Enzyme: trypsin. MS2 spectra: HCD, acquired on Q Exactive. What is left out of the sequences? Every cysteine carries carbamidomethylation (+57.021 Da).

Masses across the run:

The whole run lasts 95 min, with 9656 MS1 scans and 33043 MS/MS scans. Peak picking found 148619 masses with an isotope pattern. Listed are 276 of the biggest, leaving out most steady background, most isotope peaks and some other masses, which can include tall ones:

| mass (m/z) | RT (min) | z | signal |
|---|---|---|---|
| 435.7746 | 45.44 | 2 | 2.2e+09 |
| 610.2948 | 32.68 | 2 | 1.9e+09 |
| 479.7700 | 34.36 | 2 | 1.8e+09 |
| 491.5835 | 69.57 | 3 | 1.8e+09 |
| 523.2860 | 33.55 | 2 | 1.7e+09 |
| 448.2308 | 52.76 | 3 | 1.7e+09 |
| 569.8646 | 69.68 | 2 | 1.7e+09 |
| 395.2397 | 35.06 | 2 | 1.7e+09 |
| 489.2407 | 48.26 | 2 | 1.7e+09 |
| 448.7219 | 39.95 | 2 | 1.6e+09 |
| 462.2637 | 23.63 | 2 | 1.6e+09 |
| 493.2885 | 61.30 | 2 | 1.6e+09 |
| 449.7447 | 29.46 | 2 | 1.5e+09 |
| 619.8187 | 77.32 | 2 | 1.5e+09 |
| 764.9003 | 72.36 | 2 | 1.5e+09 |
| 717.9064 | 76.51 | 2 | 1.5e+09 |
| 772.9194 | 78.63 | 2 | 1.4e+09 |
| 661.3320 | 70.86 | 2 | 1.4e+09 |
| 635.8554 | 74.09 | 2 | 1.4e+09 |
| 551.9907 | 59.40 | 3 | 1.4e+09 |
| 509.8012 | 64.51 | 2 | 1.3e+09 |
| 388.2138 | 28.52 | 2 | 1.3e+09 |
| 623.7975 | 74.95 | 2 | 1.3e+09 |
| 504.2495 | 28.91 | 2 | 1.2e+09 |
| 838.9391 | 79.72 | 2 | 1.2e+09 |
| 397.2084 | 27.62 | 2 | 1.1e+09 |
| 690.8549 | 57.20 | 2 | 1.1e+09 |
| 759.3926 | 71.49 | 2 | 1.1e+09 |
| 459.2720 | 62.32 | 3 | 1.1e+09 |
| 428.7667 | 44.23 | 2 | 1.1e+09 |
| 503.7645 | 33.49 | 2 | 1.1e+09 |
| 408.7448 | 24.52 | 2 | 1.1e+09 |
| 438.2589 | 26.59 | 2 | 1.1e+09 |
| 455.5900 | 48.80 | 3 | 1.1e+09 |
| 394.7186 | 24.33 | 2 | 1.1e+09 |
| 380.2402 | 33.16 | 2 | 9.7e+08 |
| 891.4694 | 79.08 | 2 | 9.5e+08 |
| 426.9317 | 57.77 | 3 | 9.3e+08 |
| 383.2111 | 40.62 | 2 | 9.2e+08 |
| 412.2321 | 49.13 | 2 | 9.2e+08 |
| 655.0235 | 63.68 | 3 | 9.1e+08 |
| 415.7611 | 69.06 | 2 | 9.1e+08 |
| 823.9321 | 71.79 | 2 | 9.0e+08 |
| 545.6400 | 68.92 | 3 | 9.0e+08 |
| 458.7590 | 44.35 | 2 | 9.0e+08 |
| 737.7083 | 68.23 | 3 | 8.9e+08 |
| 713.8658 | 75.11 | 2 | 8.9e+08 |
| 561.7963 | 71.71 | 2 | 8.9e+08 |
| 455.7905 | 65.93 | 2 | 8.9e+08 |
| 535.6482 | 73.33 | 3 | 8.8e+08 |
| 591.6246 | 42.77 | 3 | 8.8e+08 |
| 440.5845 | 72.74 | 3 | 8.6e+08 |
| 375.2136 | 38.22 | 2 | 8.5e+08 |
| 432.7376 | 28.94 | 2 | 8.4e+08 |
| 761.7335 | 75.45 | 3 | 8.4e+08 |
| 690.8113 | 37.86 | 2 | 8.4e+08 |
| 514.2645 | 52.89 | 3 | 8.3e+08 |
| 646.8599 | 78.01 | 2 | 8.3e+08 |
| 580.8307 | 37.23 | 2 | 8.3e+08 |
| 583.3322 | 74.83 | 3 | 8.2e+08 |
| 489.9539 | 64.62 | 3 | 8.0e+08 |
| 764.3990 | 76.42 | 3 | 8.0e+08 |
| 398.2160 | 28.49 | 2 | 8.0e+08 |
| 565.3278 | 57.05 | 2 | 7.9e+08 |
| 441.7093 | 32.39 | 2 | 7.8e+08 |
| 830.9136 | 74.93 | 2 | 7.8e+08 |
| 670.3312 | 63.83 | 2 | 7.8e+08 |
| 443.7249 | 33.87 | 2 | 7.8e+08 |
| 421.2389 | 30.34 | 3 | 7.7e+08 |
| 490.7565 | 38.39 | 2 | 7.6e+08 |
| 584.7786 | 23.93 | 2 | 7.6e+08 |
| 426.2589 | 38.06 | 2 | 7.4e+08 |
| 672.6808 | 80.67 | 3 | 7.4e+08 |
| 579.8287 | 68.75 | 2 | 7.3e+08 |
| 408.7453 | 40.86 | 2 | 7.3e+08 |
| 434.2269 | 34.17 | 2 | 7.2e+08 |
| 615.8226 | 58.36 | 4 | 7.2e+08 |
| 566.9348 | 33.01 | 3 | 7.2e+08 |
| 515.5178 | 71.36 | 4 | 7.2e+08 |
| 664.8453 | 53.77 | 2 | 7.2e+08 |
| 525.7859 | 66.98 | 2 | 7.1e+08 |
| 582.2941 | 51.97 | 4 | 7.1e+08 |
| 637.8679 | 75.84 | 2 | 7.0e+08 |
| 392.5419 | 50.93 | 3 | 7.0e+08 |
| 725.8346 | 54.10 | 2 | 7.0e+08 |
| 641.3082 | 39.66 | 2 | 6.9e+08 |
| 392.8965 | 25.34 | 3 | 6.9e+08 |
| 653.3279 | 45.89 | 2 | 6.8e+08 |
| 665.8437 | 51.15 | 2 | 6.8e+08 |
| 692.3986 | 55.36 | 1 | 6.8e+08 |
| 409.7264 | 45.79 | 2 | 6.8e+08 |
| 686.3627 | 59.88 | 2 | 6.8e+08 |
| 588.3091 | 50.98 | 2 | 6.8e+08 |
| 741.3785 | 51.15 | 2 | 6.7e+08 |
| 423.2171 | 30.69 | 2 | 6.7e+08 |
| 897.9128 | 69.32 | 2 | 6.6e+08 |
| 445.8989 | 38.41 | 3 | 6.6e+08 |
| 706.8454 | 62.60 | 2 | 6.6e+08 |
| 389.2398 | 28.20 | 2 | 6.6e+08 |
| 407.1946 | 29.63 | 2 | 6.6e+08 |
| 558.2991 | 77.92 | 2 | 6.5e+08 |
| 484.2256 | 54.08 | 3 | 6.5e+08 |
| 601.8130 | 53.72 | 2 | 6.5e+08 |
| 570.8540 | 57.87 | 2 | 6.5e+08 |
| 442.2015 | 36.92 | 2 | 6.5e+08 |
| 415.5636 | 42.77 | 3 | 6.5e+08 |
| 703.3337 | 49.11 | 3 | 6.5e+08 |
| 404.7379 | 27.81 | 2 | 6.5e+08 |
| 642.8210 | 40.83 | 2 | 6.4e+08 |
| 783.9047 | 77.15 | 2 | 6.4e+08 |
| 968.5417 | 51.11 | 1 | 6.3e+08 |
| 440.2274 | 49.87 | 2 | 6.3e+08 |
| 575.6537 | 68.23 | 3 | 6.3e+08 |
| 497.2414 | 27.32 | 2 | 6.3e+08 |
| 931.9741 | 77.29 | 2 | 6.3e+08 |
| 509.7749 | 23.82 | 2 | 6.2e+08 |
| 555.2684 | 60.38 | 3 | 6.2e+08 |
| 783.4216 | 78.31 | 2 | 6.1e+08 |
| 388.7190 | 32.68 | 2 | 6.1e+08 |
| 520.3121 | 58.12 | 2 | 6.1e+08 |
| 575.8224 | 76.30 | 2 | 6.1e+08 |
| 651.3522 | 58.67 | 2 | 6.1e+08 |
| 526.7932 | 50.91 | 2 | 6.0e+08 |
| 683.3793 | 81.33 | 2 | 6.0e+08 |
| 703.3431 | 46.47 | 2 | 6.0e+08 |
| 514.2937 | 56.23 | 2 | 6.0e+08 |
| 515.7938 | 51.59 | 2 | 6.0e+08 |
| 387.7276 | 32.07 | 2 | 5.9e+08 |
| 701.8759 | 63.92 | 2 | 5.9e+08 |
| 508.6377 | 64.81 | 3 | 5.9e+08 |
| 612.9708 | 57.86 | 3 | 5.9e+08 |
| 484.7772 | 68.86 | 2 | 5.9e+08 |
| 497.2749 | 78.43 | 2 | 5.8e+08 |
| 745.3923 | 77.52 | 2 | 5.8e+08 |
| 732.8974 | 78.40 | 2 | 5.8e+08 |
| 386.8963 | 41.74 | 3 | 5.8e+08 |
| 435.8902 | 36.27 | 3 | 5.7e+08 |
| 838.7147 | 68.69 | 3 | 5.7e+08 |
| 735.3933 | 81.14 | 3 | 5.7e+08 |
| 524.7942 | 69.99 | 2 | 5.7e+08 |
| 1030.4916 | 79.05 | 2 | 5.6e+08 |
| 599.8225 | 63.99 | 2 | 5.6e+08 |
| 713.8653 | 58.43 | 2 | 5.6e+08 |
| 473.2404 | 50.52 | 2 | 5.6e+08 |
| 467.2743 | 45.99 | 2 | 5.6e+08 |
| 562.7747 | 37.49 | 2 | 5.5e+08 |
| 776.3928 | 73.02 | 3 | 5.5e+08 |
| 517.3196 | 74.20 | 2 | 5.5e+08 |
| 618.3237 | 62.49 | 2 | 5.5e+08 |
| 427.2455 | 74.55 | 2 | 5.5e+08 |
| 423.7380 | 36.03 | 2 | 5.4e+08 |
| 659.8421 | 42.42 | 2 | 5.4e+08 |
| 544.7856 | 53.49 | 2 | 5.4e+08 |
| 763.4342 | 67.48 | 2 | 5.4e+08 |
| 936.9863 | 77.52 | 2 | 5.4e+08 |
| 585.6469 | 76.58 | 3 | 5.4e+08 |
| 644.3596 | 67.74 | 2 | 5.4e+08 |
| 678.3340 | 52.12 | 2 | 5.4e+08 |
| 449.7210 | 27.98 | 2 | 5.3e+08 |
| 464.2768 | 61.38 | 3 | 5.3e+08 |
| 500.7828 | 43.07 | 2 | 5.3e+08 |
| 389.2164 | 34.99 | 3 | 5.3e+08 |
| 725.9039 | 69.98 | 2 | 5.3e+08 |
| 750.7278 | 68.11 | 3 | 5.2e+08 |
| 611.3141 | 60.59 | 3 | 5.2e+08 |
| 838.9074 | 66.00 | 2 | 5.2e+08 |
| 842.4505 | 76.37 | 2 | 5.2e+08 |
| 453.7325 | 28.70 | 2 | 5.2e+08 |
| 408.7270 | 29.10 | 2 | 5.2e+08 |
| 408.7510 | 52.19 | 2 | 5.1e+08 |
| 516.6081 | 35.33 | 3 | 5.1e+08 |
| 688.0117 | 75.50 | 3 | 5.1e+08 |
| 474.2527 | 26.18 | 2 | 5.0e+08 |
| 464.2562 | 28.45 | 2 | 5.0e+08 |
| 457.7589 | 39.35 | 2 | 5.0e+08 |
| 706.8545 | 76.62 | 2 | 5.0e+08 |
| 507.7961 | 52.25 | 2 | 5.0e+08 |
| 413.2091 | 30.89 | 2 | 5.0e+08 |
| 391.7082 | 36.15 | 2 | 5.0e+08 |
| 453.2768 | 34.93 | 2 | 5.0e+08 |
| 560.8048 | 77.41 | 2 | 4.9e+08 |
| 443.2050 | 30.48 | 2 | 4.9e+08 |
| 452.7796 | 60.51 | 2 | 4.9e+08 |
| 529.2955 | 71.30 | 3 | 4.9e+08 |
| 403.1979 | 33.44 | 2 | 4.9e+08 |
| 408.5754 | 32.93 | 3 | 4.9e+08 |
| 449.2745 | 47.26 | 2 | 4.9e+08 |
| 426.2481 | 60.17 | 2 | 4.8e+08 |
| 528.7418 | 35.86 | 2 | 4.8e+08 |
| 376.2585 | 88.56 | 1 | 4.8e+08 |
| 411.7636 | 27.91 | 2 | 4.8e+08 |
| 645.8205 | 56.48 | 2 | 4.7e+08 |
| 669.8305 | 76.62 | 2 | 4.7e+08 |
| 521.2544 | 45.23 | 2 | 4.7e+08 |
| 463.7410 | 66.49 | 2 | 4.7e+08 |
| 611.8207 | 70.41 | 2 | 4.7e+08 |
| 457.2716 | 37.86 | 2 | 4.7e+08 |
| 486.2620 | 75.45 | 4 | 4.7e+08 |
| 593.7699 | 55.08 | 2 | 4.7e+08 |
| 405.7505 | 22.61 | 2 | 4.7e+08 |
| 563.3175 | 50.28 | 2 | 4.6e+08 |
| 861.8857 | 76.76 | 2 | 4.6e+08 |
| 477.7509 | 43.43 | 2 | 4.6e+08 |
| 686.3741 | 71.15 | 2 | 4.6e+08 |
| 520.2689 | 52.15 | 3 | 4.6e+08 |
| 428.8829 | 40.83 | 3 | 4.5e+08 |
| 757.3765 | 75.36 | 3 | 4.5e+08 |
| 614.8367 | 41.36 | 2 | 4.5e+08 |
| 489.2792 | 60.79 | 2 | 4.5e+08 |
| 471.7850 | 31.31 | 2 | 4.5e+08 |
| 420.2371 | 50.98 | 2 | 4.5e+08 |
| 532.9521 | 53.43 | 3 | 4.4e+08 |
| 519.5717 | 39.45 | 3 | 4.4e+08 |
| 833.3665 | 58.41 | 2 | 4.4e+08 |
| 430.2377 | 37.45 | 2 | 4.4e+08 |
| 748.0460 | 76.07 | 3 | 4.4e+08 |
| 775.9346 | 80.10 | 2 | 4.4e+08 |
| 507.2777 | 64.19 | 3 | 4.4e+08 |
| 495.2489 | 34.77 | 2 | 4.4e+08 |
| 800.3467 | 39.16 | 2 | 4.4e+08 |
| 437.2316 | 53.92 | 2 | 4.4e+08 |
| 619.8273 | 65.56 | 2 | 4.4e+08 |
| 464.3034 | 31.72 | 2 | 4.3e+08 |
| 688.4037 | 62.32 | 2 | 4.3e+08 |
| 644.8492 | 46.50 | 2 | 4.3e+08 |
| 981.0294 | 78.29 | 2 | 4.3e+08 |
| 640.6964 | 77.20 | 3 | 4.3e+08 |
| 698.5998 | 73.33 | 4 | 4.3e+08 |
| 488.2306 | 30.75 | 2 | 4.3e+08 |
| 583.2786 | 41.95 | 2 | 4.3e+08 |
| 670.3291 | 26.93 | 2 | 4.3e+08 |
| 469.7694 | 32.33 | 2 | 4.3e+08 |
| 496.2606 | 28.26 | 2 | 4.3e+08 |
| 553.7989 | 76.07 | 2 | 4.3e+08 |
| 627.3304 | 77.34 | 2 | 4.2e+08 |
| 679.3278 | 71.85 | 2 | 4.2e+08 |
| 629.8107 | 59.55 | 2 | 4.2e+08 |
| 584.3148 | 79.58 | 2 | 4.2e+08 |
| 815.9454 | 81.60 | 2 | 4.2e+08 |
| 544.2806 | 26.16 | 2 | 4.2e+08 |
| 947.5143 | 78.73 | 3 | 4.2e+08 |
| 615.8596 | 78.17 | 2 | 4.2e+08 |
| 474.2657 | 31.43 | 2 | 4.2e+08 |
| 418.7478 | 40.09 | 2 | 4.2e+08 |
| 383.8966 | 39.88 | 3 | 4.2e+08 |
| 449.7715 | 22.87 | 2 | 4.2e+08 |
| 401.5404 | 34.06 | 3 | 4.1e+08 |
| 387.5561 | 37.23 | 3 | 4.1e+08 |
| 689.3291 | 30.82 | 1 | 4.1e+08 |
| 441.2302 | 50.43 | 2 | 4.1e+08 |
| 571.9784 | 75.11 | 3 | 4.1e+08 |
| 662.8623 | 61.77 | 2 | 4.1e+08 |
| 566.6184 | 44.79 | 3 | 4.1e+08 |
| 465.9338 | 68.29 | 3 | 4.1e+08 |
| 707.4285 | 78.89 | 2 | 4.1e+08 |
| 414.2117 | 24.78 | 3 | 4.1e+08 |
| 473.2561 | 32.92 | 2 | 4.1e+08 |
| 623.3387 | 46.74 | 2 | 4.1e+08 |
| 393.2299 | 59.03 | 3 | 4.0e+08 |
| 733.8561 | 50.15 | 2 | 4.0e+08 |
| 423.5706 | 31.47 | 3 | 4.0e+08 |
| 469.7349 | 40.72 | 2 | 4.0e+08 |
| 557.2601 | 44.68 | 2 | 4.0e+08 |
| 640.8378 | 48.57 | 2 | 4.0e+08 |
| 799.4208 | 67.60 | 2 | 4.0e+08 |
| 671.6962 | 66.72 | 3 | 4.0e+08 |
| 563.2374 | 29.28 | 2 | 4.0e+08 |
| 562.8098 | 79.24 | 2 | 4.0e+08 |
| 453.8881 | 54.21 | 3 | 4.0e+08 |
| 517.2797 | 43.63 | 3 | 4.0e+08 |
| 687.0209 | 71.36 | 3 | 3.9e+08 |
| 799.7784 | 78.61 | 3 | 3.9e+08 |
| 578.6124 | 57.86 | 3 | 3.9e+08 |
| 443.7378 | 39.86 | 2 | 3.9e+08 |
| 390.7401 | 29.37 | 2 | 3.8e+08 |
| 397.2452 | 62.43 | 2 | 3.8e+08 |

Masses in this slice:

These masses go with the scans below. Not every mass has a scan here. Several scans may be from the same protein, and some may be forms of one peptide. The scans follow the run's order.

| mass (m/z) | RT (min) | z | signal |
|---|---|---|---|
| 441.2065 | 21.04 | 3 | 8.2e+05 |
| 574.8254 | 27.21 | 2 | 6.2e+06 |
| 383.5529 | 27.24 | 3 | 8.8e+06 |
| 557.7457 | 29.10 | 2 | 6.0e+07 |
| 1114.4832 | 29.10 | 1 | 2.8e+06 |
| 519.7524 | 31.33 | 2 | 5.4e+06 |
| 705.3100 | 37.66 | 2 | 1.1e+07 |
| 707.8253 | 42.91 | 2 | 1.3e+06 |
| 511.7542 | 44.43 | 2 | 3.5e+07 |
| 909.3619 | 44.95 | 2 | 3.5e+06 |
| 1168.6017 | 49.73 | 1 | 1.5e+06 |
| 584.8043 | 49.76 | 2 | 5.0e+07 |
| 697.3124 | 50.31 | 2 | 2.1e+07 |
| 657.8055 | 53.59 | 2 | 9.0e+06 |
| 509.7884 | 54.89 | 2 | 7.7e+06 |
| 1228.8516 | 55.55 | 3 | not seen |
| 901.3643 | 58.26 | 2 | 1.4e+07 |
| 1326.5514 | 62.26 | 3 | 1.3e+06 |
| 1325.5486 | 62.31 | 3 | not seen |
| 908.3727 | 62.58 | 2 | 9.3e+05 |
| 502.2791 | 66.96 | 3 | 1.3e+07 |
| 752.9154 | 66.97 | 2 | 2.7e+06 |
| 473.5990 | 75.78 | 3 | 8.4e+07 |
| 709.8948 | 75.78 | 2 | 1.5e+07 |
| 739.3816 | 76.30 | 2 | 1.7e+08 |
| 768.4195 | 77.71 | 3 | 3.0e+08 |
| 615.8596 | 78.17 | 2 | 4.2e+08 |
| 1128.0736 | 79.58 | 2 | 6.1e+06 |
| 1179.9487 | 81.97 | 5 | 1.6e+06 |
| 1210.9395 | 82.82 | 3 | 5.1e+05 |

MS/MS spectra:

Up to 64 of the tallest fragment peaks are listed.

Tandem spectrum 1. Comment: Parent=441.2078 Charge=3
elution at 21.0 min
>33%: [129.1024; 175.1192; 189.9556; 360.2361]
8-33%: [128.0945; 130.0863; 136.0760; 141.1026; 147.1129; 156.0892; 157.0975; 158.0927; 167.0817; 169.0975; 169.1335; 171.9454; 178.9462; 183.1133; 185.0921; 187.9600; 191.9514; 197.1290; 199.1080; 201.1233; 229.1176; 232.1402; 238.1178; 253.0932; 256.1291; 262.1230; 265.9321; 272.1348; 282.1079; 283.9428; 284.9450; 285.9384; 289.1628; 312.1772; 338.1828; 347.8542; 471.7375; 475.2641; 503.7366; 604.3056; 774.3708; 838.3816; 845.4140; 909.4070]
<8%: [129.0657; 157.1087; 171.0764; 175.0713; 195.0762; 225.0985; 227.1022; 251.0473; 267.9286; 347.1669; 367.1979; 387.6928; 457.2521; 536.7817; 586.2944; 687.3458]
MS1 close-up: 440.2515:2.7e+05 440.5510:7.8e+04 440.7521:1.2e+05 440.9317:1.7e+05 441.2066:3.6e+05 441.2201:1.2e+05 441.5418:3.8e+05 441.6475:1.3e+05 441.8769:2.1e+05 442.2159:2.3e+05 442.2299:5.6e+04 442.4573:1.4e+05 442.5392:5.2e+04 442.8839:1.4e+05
Proposed peptide: EVEM(+15.99)DAVGKDGR - 45%
Ion assignments:
y1 175.12
y2 232.14
y3 347.17
y4 475.26
b2 229.12
y1-H2O 157.11
y1-NH3 158.09
y4-H2O 457.25
a2 201.12

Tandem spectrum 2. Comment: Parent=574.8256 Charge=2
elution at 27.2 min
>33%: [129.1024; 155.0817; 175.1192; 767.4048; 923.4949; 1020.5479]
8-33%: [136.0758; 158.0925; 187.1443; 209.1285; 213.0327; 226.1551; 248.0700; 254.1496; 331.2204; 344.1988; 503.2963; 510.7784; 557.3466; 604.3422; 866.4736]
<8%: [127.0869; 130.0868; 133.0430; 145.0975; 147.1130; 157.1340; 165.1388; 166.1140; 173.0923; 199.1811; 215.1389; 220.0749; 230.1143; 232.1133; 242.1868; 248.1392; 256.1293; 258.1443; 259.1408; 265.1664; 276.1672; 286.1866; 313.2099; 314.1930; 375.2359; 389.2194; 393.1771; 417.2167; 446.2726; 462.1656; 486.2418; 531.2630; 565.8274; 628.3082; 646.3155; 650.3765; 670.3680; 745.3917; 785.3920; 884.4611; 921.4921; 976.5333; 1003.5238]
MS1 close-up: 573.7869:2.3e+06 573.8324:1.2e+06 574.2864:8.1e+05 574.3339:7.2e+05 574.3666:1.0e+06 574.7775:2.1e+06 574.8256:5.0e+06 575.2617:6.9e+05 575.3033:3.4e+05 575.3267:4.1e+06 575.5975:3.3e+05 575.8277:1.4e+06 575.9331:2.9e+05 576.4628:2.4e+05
Proposed peptide: KPGVYTQVTR - 99%
Ion assignments:
y1 175.12
y2 276.17
y3 375.24
y4 503.30
y5 604.34
y6 767.40
y7 866.47
y8 923.49
y9 1020.55
y9²⁺ 510.78
b2 226.16
y1-NH3 158.09
y2-NH3 259.14
y9-NH3 1003.52
b2-NH3 209.13
b3-H2O 265.17
int. PG-CO 127.09
int. PG 155.08
int. TQ 230.11
int. PGV 254.15
int. YTQ 393.18
int. PGVY 417.22
int. PGVYTQ 646.32
Y immonium 136.08

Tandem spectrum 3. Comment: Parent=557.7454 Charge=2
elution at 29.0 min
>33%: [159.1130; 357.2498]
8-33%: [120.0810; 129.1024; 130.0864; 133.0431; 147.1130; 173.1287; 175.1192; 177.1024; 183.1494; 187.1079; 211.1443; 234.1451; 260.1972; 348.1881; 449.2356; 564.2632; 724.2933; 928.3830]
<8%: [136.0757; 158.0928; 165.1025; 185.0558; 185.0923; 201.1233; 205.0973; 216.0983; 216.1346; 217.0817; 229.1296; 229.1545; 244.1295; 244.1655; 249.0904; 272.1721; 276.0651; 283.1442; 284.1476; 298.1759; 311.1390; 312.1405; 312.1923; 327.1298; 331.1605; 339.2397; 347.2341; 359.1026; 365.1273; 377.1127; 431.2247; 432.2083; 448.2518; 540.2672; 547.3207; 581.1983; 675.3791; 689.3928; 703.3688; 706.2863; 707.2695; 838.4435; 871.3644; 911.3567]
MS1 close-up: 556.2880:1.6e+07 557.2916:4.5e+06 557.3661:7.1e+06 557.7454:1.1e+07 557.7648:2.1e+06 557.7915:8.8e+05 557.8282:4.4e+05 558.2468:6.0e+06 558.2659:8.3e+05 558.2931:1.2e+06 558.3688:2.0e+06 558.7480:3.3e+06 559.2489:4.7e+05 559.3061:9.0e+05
Proposed peptide: SVGFCDTNSK - 99%
Ion assignments:
y1 147.11
y2 234.15
y3 348.19
y4 449.24
y5 564.26
y6 724.29
y7 871.36
y8 928.38
b2 187.11
b3 244.13
y1-H2O 129.10
y1-NH3 130.09
y3-NH3 331.16
y4-H2O 431.22
y4-NH3 432.21
y6-H2O 706.29
y6-NH3 707.27
y8-NH3 911.36
a2 159.11
a3 216.13
int. GF-CO 177.10
int. GF 205.10
int. TN 216.10
int. DT 217.08
int. CD 276.07
int. CDT-H2O 359.10
int. GFC 365.13
int. CDT 377.11
F immonium 120.08
C(cam) immonium 133.04

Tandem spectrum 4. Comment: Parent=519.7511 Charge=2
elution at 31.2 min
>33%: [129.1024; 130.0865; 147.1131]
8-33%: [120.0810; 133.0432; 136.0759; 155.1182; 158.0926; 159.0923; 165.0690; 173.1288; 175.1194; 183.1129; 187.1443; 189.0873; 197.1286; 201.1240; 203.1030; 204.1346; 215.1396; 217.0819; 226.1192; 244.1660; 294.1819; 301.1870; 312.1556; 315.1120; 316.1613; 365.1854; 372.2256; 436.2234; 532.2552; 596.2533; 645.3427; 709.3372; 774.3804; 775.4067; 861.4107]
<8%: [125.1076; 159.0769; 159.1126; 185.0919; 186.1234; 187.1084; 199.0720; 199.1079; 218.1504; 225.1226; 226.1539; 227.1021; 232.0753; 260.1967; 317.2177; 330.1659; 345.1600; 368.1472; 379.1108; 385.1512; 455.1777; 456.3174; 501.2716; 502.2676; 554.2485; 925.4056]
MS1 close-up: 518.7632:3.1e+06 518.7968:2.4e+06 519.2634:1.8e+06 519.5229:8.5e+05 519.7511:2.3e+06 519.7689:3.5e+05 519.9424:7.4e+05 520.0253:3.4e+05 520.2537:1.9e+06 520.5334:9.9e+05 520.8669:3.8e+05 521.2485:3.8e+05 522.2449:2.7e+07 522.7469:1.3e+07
Proposed peptide: LSELCAM(+15.99)AK - 99%
Ion assignments:
y1 147.11
y2 218.15
y3 365.19
y4 436.22
y5 596.25
y6 709.34
y8 925.41
b2 201.12
b3 330.17
y1-H2O 129.10
y1-NH3 130.09
y3-CH4SO 301.19
y4-CH4SO 372.23
y5-CH4SO 532.26
y6-CH4SO 645.34
y7-CH4SO 774.38
y8-CH4SO 861.41
b2-H2O 183.11
b3-H2O 312.16
a2 173.13
int. LCA 345.16
int. CAM(+15.99) 379.11
C(cam) immonium 133.04

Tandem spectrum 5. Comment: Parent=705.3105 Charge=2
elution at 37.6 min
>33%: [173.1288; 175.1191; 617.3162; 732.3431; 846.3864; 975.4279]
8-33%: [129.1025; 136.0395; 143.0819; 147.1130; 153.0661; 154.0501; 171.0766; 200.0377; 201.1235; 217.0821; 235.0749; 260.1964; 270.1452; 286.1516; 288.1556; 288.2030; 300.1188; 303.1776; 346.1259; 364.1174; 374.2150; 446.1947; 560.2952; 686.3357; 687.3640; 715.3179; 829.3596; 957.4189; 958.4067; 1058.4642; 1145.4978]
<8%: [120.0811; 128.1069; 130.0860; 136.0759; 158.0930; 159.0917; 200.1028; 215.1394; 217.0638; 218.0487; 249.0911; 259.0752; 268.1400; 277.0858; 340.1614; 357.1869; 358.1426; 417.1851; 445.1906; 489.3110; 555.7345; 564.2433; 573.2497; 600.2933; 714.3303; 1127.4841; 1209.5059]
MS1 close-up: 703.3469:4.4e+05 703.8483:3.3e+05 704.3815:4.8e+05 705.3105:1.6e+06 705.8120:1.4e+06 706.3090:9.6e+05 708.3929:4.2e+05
Proposed peptide: SLSM(+15.99)ENN(+0.98)GWAQR - 99%
Ion assignments:
y1 175.12
y2 303.18
y3 374.22
y4 560.30
y5 617.32
y6 732.34
y7 846.39
y8 975.43
y10 1209.51
b2 201.12
b3 288.16
y1-NH3 158.09
y2-NH3 286.15
y3-NH3 357.19
y5-NH3 600.29
y6-NH3 715.32
y7-NH3 829.36
y8-H2O 957.42
y8-NH3 958.41
y9-CH4SO 1058.46
y10-CH4SO 1145.50
b3-H2O 270.15
b4-H2O 417.19
a2 173.13
int. AQ 200.10
int. SM(+15.99)-H2O 217.06
int. SM(+15.99) 235.07
int. M(+15.99)E-CO 249.09
int. M(+15.99)E-H2O 259.08
int. M(+15.99)E 277.09
int. SM(+15.99)E 364.12
W immonium 159.09

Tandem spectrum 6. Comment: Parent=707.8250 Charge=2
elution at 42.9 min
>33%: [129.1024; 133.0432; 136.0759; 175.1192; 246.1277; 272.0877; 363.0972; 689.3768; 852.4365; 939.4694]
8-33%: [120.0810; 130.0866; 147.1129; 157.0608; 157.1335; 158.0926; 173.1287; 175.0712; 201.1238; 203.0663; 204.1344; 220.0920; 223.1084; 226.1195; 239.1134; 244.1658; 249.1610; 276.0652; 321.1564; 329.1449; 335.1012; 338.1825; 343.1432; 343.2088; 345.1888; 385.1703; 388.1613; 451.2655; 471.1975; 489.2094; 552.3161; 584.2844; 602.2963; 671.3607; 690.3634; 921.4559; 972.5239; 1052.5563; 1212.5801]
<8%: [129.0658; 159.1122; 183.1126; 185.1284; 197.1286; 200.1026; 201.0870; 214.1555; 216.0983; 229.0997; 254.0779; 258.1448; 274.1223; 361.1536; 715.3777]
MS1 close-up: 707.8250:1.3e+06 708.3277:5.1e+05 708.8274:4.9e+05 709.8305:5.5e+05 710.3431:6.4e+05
Proposed peptide: SDCISYHTIYR - 99%
Ion assignments:
y1 175.12
y2 338.18
y3 451.27
y4 552.32
y5 689.38
y5²⁺ 345.19
y6 852.44
y7 939.47
y8 1052.56
y9 1212.58
b2 203.07
b3 363.10
y1-NH3 158.09
y2-NH3 321.16
y5-H2O 671.36
y7-H2O 921.46
a2 175.07
a3 335.10
int. IS-CO 173.13
int. IS-H2O 183.11
int. IS 201.12
int. HT 239.11
int. CI-CO 246.13
int. CI 274.12
int. DC 276.07
int. CIS-H2O 343.14
int. CIS 361.15
int. SYH 388.16
int. SYHT 489.21
C(cam) immonium 133.04
Y immonium 136.08

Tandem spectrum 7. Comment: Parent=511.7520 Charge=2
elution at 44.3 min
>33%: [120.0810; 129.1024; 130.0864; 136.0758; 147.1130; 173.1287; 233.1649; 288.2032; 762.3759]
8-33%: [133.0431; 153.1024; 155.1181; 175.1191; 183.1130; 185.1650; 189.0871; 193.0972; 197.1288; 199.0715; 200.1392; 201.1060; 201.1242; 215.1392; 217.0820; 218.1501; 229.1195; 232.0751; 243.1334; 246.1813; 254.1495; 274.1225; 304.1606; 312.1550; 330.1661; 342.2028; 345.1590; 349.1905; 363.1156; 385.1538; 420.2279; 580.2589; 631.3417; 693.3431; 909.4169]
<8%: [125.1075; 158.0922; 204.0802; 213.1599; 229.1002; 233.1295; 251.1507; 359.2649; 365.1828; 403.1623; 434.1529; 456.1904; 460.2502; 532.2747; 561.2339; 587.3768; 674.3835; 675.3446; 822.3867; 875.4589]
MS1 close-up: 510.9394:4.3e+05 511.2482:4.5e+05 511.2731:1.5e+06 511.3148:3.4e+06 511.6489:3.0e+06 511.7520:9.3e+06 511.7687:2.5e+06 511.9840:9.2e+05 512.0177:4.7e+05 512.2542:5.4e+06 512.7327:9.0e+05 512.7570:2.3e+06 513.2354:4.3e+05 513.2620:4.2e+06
Compared with scan 4, this peptide measures about 16.00 Da lighter. The peaks in common include that scan's b2, b3, y1 and y2. Moved by the same mass: scan 4's y3 to 349.19, y4 to 420.23, y5 to 580.26, y6 to 693.34, y8 to 909.42.
Proposed peptide: LSELCAMAK - 90%
Ion assignments:
y1 147.11
y2 218.15
y3 349.19
y4 420.23
y5 580.26
y6 693.34
y7 822.39
y8 909.42
b2 201.12
b3 330.17
y1-H2O 129.10
y1-NH3 130.09
y2-H2O 200.14
b2-H2O 183.11
b3-H2O 312.16
a2 173.13
int. AMA 274.12
int. LCA 345.16
int. CAM 363.12
int. ELC-H2O 385.15
int. ELC 403.16
int. CAMA 434.15
C(cam) immonium 133.04

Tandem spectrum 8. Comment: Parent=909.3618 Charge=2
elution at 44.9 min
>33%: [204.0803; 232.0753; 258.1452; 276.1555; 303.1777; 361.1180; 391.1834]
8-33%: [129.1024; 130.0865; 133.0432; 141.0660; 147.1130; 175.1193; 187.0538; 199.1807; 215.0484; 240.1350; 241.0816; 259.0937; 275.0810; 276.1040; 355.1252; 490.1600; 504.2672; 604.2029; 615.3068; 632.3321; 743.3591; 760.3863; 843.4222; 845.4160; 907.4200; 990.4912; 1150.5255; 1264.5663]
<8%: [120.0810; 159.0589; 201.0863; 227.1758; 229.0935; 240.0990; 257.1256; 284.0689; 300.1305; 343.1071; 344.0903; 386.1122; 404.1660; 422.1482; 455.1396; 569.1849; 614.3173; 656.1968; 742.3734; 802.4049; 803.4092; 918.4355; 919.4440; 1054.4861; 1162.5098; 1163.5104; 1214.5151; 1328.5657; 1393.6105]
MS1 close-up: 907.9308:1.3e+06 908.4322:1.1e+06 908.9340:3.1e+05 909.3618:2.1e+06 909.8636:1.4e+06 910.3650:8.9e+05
Proposed peptide: CAEENCFM(+15.99)QQLDEK - 99%
Ion assignments:
y1 147.11
y2 276.16
y3 391.18
y4 504.27
y5 632.33
y6 760.39
y7 907.42
y8 1054.49
y9 1214.52
y10 1328.57
b2 232.08
b3 361.12
b4 490.16
b5 604.20
y1-H2O 129.10
y1-NH3 130.09
y2-H2O 258.15
y5-H2O 614.32
y6-H2O 742.37
y6-NH3 743.36
y7-CH4SO 843.42
y8-CH4SO 990.49
y9-CH4SO 1150.53
y10-CH4SO 1264.57
y11-CH4SO 1393.61
b3-H2O 343.11
a1 133.04
a2 204.08
int. AE 201.09
int. EE-H2O 241.08
int. QQ 257.13
int. EE 259.09
int. NC 275.08
int. M(+15.99)Q 276.10
int. NCF 422.15
int. CFM(+15.99) 455.14
int. NCFM(+15.99) 569.18
F immonium 120.08

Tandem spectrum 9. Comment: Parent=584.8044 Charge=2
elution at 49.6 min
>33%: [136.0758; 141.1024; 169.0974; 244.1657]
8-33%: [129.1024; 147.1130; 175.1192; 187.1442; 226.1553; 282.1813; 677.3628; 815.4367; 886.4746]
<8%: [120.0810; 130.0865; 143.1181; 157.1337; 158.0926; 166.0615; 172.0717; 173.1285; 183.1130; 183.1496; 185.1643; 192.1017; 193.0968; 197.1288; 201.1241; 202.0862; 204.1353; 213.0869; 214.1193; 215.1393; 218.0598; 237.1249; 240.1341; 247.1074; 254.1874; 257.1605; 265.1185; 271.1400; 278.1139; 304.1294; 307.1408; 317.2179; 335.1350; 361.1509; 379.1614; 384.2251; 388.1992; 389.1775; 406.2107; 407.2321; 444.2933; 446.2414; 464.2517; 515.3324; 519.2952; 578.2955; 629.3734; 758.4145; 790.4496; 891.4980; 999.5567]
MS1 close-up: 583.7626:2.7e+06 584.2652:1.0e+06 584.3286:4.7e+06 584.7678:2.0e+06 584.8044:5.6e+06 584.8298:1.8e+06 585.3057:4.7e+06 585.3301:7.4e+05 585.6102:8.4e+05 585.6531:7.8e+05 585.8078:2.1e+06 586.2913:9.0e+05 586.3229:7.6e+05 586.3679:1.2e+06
Proposed peptide: GGYTLVNGYPK - 99%
Ion assignments:
y1 147.11
y2 244.17
y3 407.23
y4 464.25
y5 578.30
y6 677.36
y7 790.45
y8 891.50
b3 278.11
b4 379.16
y1-H2O 129.10
y1-NH3 130.09
y2-H2O 226.16
y4-H2O 446.24
b4-H2O 361.15
int. VNG 271.14
int. NGY 335.14
int. LVNG 384.23
Y immonium 136.08

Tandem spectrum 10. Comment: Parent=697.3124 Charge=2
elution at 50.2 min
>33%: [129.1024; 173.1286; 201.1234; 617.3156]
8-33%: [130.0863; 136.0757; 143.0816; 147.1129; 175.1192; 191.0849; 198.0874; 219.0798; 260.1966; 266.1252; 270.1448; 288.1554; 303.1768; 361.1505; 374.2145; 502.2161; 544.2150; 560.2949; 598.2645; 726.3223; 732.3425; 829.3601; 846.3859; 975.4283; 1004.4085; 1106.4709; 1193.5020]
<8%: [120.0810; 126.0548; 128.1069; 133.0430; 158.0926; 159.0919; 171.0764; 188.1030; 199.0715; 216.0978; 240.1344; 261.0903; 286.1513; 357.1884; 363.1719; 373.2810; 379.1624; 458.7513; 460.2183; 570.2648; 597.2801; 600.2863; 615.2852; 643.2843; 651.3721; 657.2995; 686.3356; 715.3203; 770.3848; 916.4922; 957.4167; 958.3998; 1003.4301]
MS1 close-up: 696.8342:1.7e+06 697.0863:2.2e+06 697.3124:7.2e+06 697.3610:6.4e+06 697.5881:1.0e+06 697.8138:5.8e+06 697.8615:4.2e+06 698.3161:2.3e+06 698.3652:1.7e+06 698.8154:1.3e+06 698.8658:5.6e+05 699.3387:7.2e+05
Against scan 5, this peptide measures about 16.00 Da lighter. Recurring here: that scan's y1, y2, y3, y4, y5, y6, y7 and y8. Moved by the same mass: scan 5's y10 to 1193.50.
Proposed peptide: SLSMENN(+0.98)GWAQR - 99%
Ion assignments:
y1 175.12
y2 303.18
y3 374.21
y4 560.29
y5 617.32
y6 732.34
y7 846.39
y8 975.43
y9 1106.47
y10 1193.50
b2 201.12
b3 288.16
y1-NH3 158.09
y2-NH3 286.15
y3-NH3 357.19
y5-NH3 600.29
y6-NH3 715.32
y7-NH3 829.36
y8-H2O 957.42
y8-NH3 958.40
b3-H2O 270.14
a2 173.13
int. SM-CO 191.08
int. SM 219.08
int. ME 261.09
W immonium 159.09

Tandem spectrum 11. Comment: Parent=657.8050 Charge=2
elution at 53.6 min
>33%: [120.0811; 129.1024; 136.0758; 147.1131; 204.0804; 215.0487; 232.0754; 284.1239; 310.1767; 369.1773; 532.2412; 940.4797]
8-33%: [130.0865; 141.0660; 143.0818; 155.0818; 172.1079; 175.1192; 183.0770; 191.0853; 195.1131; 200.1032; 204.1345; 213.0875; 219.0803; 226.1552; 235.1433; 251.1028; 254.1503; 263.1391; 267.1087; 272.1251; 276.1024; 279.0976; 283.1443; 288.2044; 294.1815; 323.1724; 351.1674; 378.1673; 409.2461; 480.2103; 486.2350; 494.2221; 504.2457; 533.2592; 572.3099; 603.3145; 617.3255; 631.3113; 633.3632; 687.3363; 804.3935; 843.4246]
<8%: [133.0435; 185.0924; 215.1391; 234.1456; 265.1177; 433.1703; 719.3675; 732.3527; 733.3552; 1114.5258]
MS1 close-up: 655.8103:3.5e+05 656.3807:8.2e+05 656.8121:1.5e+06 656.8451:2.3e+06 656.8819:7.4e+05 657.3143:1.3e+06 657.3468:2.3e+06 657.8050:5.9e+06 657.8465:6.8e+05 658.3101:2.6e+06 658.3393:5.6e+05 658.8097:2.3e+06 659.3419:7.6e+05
Proposed peptide: ACEPGLDYVYK - 90%
Ion assignments:
y1 147.11
y2 310.18
y3 409.25
y4 572.31
y5 687.34
b2 232.08
y1-H2O 129.10
y1-NH3 130.09
a2 204.08
int. EPG 284.12
int. DYV 378.17
C(cam) immonium 133.04
Y immonium 136.08

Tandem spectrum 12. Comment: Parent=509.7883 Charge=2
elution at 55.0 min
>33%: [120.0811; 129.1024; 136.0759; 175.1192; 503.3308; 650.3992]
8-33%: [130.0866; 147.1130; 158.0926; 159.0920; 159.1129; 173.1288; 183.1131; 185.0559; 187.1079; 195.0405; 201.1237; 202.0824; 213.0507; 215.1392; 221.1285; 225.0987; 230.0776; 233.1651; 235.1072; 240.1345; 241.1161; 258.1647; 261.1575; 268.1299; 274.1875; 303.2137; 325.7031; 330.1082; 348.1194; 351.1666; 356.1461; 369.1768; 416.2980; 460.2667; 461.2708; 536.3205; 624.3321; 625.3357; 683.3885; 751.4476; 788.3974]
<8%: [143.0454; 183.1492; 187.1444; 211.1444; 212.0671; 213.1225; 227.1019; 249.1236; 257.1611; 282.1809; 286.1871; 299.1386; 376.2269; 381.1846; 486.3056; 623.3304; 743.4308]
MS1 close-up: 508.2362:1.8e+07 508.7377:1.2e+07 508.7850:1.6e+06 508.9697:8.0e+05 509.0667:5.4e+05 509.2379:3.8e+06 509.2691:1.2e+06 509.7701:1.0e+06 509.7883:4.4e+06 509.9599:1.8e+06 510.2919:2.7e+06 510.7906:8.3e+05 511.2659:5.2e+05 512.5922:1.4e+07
Proposed peptide: (-17.03)-QGVTFSLKR - 99%
Ion assignments:
y1 175.12
y2 303.21
y3 416.30
y4 503.33
y5 650.40
y5²⁺ 325.70
y6 751.45
y6²⁺ 376.23
b3 268.13
b4 369.18
y1-NH3 158.09
y2-NH3 286.19
y4-NH3 486.31
b4-H2O 351.17
a3 240.13
F immonium 120.08

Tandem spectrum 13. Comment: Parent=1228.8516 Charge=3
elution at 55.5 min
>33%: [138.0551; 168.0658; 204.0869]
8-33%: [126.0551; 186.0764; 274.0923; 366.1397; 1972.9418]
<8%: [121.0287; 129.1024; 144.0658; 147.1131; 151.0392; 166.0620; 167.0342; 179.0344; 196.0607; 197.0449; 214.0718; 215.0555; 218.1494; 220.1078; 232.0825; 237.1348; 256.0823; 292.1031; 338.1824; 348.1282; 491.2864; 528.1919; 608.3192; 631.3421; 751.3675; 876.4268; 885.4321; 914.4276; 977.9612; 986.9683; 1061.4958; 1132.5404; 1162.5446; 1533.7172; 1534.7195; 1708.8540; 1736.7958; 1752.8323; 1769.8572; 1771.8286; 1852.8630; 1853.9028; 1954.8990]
Proposed peptide: VHTGN(+1913.68)VTFYMESSVAK selected as M+1 - 90%
Ion assignments:
y1 147.11
y2 218.15
y5 491.29
y7 751.37
y8 914.43
y9 1061.50
y10 1162.54
y14 1533.72
b2 237.13
b3 338.18
b6 608.32
y1-H2O 129.10
ox HexNAc fragment 138.06
ox HexNAc fragment 144.07
ox HexNAc-2H2O 168.07
ox HexNAc-H2O 186.08
ox HexNAc 204.09
ox NeuAc-H2O 274.09
ox NeuAc 292.10
ox HexHexNAc 366.14
ox Hex2HexNAc 528.19
Y0²⁺ 885.43
Y1²⁺ 986.97
Y0 1769.86
Y1 1972.94
y14 13C 1534.72

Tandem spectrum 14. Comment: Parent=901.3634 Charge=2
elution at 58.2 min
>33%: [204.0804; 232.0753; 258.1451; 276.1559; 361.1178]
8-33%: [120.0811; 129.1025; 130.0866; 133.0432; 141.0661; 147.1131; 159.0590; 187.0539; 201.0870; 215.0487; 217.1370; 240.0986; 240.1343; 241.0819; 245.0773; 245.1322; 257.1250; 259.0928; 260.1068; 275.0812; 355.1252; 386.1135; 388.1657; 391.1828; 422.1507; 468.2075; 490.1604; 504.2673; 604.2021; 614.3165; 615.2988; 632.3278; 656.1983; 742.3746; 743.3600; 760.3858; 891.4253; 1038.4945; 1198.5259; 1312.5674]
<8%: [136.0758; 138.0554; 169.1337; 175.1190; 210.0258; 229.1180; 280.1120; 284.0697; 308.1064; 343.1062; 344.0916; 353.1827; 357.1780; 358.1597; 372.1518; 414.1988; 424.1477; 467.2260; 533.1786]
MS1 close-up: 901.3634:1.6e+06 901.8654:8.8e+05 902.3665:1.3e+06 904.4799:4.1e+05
Against scan 8, the neutral mass is about 16.00 Da lighter. Shared peaks include scan 8's b4, b5, y1, y2, y3, y4, y5 and y6. Moved by the same mass: that scan's y7 to 891.43, y8 to 1038.49, y9 to 1198.53, y10 to 1312.57.
Proposed peptide: CAEENCFMQQLDEK - 99%
Ion assignments:
y1 147.11
y2 276.16
y3 391.18
y4 504.27
y5 632.33
y6 760.39
y7 891.43
y8 1038.49
y9 1198.53
y10 1312.57
b2 232.08
b3 361.12
b4 490.16
b5 604.20
y1-H2O 129.10
y1-NH3 130.09
y2-H2O 258.15
y5-H2O 614.32
y5-NH3 615.30
y6-H2O 742.37
y6-NH3 743.36
b3-H2O 343.11
a1 133.04
a2 204.08
int. AE 201.09
int. LD 229.12
int. EE-H2O 241.08
int. DE 245.08
int. QQ 257.13
int. EE 259.09
int. MQ 260.11
int. NC 275.08
int. CF-CO 280.11
int. CF 308.11
int. QLD 357.18
int. LDE 358.16
int. MQQ 388.17
int. NCF 422.15
F immonium 120.08

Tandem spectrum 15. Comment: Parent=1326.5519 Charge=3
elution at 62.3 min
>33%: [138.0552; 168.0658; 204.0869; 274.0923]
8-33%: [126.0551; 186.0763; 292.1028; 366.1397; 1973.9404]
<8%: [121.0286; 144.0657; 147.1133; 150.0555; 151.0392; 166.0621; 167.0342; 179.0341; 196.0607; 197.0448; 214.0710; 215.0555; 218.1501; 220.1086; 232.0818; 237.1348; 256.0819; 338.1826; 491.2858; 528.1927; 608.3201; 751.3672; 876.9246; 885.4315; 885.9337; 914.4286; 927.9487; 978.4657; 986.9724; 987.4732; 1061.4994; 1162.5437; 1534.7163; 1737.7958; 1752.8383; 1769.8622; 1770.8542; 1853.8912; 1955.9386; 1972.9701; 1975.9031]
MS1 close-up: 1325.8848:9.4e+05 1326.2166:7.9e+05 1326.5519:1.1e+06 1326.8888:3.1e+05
Proposed peptide: VHTGNVTFYMESSVAK carrying about 2206 Da of N-glycan of unsettled composition, taking the precursor as the M+2 isotope peak - 90%
Ion assignments:
y1 147.11
y2 218.15
y5 491.29
y7 751.37
y8 914.43
y9 1061.50
y10 1162.54
b2 237.13
b3 338.18
b6 608.32
ox HexNAc fragment 138.06
ox HexNAc fragment 144.07
ox HexNAc-2H2O 168.07
ox HexNAc-H2O 186.08
ox HexNAc 204.09
ox NeuAc-H2O 274.09
ox NeuAc 292.10
ox HexHexNAc 366.14
ox Hex2HexNAc 528.19
Y0²⁺ 885.43
Y1²⁺ 986.97
Y0 1769.86
Y0²⁺ 13C 885.93
Y1²⁺ 13C 987.47
Y0 13C 1770.85

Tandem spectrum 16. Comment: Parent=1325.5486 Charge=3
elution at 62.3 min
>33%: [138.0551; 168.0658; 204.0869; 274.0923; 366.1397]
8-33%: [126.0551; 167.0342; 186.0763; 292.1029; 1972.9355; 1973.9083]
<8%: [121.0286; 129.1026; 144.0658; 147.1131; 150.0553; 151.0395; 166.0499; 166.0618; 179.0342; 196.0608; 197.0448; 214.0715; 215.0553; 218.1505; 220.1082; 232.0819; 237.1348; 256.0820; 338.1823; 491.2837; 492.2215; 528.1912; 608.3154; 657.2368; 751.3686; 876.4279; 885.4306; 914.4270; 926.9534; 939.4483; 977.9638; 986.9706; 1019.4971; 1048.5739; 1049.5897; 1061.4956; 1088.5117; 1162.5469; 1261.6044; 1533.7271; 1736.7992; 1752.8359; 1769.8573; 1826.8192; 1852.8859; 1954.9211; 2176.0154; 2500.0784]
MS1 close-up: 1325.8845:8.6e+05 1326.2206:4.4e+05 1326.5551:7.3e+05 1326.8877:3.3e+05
Proposed peptide: VHTGN(+2204.77)VTFYMESSVAK - 90%
Ion assignments:
y1 147.11
y2 218.15
y5 491.28
y7 751.37
y8 914.43
y9 1061.50
y10 1162.55
y11 1261.60
y14 1533.73
b2 237.13
b3 338.18
b6 608.32
b9 1019.50
y1-H2O 129.10
b5-NH3 492.22
ox HexNAc fragment 138.06
ox HexNAc fragment 144.07
ox HexNAc-2H2O 168.07
ox HexNAc-H2O 186.08
ox HexNAc 204.09
ox NeuAc-H2O 274.09
ox NeuAc 292.10
ox HexHexNAc 366.14
ox Hex2HexNAc 528.19
ox HexHexNAcNeuAc 657.24
Y0²⁺ 885.43
Y1²⁺ 986.97
Y2²⁺ 1088.51
Y0 1769.86
Y1 1972.94
Y2 2176.02

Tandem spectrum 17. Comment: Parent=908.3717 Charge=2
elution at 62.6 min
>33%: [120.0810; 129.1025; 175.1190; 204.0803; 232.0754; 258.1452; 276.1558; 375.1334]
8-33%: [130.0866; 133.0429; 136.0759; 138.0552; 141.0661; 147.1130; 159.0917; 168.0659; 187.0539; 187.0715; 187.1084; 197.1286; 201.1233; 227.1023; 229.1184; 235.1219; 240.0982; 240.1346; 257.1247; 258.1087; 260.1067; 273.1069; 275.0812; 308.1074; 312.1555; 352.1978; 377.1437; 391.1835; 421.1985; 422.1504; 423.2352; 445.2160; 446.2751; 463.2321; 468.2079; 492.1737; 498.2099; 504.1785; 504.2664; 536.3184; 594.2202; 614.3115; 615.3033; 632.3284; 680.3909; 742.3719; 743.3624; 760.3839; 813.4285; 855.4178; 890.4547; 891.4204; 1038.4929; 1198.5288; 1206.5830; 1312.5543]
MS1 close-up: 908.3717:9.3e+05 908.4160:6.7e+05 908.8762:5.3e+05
Against scan 14, this peptide measures about 14.02 Da heavier. Recurring here: that scan's y2, y3, y4, y5, y6, y7, y8 and y9. Shifted by that mass: scan 14's b3 to 375.13, b4 to 504.18.
Proposed peptide: CAE(+14.02)ENCFMQQLDEK - 90%
Ion assignments:
y1 147.11
y2 276.16
y3 391.18
y4 504.27
y5 632.33
y6 760.38
y7 891.42
y8 1038.49
y9 1198.53
b2 232.08
b3 375.13
b4 504.18
y1-H2O 129.10
y1-NH3 130.09
y2-H2O 258.15
y5-H2O 614.31
y5-NH3 615.30
y6-H2O 742.37
y6-NH3 743.36
a1 133.04
a2 204.08
int. LD-CO 201.12
int. LD 229.12
int. QQ 257.12
int. MQ 260.11
int. E(+14.02)E 273.11
int. NC 275.08
int. CF 308.11
int. NCF 422.15
F immonium 120.08

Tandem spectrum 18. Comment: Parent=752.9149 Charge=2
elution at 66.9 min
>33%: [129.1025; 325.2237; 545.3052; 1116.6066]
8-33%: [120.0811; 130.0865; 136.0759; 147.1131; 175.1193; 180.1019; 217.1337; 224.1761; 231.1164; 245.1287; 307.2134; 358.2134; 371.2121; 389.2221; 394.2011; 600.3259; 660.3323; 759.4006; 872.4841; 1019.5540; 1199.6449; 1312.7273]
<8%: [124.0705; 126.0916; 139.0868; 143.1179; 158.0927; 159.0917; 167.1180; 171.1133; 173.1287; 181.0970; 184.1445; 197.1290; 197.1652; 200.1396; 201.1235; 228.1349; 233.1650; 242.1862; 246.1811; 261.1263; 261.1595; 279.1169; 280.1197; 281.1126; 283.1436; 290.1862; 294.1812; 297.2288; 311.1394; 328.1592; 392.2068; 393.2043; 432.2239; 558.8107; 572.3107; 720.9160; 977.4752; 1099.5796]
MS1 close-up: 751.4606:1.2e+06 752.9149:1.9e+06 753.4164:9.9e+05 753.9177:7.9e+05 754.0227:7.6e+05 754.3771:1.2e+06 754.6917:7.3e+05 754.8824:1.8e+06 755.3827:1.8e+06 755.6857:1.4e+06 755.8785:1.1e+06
Proposed peptide: KLM(+15.99)PFIVDLQER - 99%
Ion assignments:
y1 175.12
y3 432.22
y4 545.31
y5 660.33
y6 759.40
y7 872.48
y8 1019.55
y9 1116.61
y9²⁺ 558.81
b2 242.19
b3 389.22
y1-NH3 158.09
y9-NH3 1099.58
y10-CH4SO 1199.64
y11-CH4SO 1312.73
b2-H2O 224.18
b3-CH4SO 325.22
b3-H2O 371.21
p-CH4SO²⁺ 720.92
int. PF-CO 217.13
int. FI-CO 233.17
int. PF 245.13
int. LM(+15.99) 261.13
int. FI 261.16
int. PFI 358.21
int. PFIVD 572.31
F immonium 120.08

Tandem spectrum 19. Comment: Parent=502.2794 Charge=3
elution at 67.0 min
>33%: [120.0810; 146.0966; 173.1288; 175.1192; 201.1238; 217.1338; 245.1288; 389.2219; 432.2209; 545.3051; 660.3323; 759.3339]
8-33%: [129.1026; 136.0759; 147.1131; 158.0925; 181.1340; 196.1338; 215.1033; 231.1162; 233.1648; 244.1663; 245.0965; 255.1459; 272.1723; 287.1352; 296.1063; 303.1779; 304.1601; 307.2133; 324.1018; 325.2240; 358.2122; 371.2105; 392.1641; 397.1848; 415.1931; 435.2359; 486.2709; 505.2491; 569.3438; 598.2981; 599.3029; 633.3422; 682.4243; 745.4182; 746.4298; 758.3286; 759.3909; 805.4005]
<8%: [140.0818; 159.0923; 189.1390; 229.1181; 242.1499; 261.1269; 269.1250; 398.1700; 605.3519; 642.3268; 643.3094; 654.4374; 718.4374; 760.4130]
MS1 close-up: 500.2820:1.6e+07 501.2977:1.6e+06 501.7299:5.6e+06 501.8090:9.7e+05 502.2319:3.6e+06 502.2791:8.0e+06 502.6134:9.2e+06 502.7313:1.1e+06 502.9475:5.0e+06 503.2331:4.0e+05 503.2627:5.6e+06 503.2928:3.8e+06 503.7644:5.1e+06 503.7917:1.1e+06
The same neutral mass as scan 18, in a different charge state and at about the same time. The peaks in common include scan 18's b3, y1, y3, y4 and y5.
Proposed peptide: KLM(+15.99)PFIVDLQER - 99%
Ion assignments:
y1 175.12
y2 304.16
y3 432.22
y4 545.31
y5 660.33
b3 389.22
b4 486.27
b5 633.34
b6 746.43
y1-NH3 158.09
y2-NH3 287.14
y3-NH3 415.19
y5-H2O 642.33
y5-NH3 643.31
b3-CH4SO 325.22
b3-H2O 371.21
b5-CH4SO 569.34
b6-CH4SO 682.42
a5 605.35
a6 718.44
int. DL-CO 201.12
int. VD 215.10
int. PF-CO 217.13
int. DL 229.12
int. LQ 242.15
int. M(+15.99)P 245.10
int. PF 245.13
int. LM(+15.99) 261.13
int. PFI 358.21
int. M(+15.99)PF 392.16
int. LM(+15.99)PF 505.25
F immonium 120.08

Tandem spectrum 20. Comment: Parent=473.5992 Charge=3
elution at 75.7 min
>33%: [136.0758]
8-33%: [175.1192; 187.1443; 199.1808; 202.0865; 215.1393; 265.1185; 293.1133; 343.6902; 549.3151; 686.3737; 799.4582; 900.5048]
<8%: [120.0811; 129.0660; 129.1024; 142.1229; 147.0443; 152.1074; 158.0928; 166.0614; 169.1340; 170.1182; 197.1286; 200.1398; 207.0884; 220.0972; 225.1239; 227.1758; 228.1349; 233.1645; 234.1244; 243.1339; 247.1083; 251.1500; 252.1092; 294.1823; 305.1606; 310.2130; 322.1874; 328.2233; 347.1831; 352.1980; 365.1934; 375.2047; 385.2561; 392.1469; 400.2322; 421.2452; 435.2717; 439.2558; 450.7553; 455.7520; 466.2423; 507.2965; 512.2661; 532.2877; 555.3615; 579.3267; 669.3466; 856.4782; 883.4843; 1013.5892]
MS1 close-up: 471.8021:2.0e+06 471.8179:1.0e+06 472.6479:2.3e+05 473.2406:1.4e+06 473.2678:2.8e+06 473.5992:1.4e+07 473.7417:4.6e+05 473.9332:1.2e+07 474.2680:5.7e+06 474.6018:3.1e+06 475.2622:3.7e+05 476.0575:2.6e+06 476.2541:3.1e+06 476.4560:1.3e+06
Proposed peptide: YEILTIHNLFR - 99%
Ion assignments:
y1 175.12
y2 322.19
y3 435.27
y4 549.32
y5 686.37
y5²⁺ 343.69
y6 799.46
y6²⁺ 400.23
y7 900.50
y7²⁺ 450.76
y8 1013.59
y8²⁺ 507.30
b2 293.11
y1-NH3 158.09
y2-NH3 305.16
y4-NH3 532.29
y5-NH3 669.35
y7-NH3 883.48
a2 265.12
int. LT-CO 187.14
int. LT-H2O 197.13
int. IL-CO 199.18
int. NL-CO 200.14
int. LT 215.14
int. EI-H2O 225.12
int. IL 227.18
int. NL 228.13
int. EI 243.13
int. IH 251.15
int. HN 252.11
int. ILT-H2O 310.21
int. ILT 328.22
int. TIH 352.20
int. IHN 365.19
int. NLF 375.20
int. TIHN 466.24
F immonium 120.08
Y immonium 136.08

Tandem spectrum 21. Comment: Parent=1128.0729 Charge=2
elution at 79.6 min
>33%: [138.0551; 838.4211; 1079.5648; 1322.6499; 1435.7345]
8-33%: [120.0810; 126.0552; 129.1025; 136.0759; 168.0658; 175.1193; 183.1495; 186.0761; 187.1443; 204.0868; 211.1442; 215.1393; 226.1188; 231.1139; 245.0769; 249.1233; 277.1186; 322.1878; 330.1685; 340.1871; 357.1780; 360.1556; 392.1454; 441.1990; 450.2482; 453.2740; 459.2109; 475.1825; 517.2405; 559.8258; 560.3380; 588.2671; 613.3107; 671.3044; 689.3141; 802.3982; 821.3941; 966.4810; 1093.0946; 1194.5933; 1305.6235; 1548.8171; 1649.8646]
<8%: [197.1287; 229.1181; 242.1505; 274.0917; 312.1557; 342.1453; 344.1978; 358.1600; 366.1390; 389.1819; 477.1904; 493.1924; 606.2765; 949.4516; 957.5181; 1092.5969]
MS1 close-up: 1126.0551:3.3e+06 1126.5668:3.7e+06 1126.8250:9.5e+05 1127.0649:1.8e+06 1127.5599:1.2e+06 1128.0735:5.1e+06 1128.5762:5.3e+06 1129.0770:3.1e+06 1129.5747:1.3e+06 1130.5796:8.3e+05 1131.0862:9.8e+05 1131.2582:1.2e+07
Proposed peptide: TLDEFTIIQDLQPQYQFR - 99%
Ion assignments:
y1 175.12
y2 322.19
y3 450.25
y4 613.31
y6 838.42
y7 966.48
y8 1079.56
y9 1194.59
y10 1322.65
y11 1435.73
y12 1548.82
y13 1649.86
b2 215.14
b3 330.17
b4 459.21
b5 606.28
y6-NH3 821.39
y7-NH3 949.45
y10-NH3 1305.62
b2-H2O 197.13
b3-H2O 312.16
b4-H2O 441.20
b5-H2O 588.27
b6-H2O 689.31
b7-H2O 802.40
a2 187.14
int. QP 226.12
int. LD 229.12
int. FT-H2O 231.11
int. IQ 242.15
int. DE 245.08
int. FT 249.12
int. EF 277.12
int. IQD 357.18
int. LDE 358.16
int. PQY 389.18
int. DEF 392.15
int. DEFT 493.19
int. QPQY 517.24
F immonium 120.08
Y immonium 136.08

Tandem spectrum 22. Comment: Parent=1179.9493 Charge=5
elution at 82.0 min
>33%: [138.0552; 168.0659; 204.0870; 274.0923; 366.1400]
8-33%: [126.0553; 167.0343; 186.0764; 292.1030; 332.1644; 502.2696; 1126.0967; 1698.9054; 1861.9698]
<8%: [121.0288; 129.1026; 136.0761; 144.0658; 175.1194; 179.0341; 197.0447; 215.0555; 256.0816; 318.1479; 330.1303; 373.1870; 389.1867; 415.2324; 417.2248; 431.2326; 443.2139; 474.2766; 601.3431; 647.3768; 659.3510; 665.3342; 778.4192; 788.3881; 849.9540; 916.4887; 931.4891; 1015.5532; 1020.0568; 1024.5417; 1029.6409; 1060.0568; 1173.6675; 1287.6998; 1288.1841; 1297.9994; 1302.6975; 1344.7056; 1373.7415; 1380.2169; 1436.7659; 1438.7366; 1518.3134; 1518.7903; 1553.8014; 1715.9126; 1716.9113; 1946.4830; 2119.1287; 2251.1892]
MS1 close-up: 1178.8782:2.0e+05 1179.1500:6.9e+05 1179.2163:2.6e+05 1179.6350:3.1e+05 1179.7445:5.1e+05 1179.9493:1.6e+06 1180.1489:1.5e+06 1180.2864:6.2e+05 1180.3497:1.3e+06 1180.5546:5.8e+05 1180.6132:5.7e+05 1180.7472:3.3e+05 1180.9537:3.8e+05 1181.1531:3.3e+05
Proposed peptide: no peptide assigned

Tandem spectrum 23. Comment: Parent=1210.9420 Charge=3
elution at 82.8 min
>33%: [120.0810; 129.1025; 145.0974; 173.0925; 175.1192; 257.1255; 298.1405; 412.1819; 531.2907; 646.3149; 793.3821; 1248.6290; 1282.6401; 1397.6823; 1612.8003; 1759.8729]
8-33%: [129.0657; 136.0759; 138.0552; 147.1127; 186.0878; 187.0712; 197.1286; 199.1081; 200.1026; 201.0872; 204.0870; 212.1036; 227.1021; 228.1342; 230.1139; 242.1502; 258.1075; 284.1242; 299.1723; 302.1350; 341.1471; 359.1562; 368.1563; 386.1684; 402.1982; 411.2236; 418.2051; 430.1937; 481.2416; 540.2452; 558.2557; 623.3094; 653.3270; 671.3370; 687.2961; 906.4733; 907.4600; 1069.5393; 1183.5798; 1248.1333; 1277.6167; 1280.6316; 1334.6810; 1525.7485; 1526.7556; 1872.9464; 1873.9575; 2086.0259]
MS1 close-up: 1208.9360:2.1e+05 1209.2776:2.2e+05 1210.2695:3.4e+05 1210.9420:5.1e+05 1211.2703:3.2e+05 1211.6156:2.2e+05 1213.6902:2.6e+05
Proposed peptide: QQEAHAKLDNLTLMEINTSGAFLTQALNHMYK - 60%
Ion assignments:
y1 147.11
b2 257.13
b3 386.17
b7 793.38
b8 906.47
b11 1248.63
b19²⁺ 1069.54
y1-H2O 129.10
y21-NH3²⁺ 1183.58
b3-H2O 368.16
F immonium 120.08
Y immonium 136.08

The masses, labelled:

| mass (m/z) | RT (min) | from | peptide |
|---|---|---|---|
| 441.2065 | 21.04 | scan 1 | EVEM(+15.99)DAVGKDGR (only a guess) |
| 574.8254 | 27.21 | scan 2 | KPGVYTQVTR |
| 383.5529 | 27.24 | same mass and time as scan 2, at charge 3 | KPGVYTQVTR |
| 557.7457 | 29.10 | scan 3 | SVGFCDTNSK |
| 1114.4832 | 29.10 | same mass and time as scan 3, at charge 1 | SVGFCDTNSK |
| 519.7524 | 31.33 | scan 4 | LSELCAM(+15.99)AK |
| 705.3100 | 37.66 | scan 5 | SLSM(+15.99)ENN(+0.98)GWAQR |
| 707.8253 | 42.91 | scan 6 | SDCISYHTIYR |
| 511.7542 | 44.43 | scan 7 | LSELCAMAK |
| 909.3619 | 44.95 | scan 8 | CAEENCFM(+15.99)QQLDEK |
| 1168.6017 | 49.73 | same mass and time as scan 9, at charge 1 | GGYTLVNGYPK |
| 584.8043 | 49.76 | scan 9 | GGYTLVNGYPK |
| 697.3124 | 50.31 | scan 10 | SLSMENN(+0.98)GWAQR |
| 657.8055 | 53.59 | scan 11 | ACEPGLDYVYK |
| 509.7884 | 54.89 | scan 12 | (-17.03)-QGVTFSLKR |
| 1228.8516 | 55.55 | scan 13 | VHTGN(+1913.68)VTFYMESSVAK selected as M+1 |
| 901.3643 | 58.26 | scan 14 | CAEENCFMQQLDEK |
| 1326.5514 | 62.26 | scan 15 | VHTGNVTFYMESSVAK with an N-glycan of about 2206 Da, composition not settled, taking the precursor as the M+2 isotope peak |
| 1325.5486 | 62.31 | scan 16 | VHTGN(+2204.77)VTFYMESSVAK |
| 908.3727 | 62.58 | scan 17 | CAE(+14.02)ENCFMQQLDEK |
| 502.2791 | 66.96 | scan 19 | KLM(+15.99)PFIVDLQER |
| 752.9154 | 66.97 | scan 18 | KLM(+15.99)PFIVDLQER |
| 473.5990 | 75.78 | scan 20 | YEILTIHNLFR |
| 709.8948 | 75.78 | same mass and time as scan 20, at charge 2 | YEILTIHNLFR |
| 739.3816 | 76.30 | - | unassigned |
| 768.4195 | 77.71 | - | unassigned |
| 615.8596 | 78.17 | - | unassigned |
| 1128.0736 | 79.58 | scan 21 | TLDEFTIIQDLQPQYQFR |
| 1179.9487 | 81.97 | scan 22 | unassigned |
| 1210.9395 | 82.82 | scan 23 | QQEAHAKLDNLTLMEINTSGAFLTQALNHMYK (uncertain) |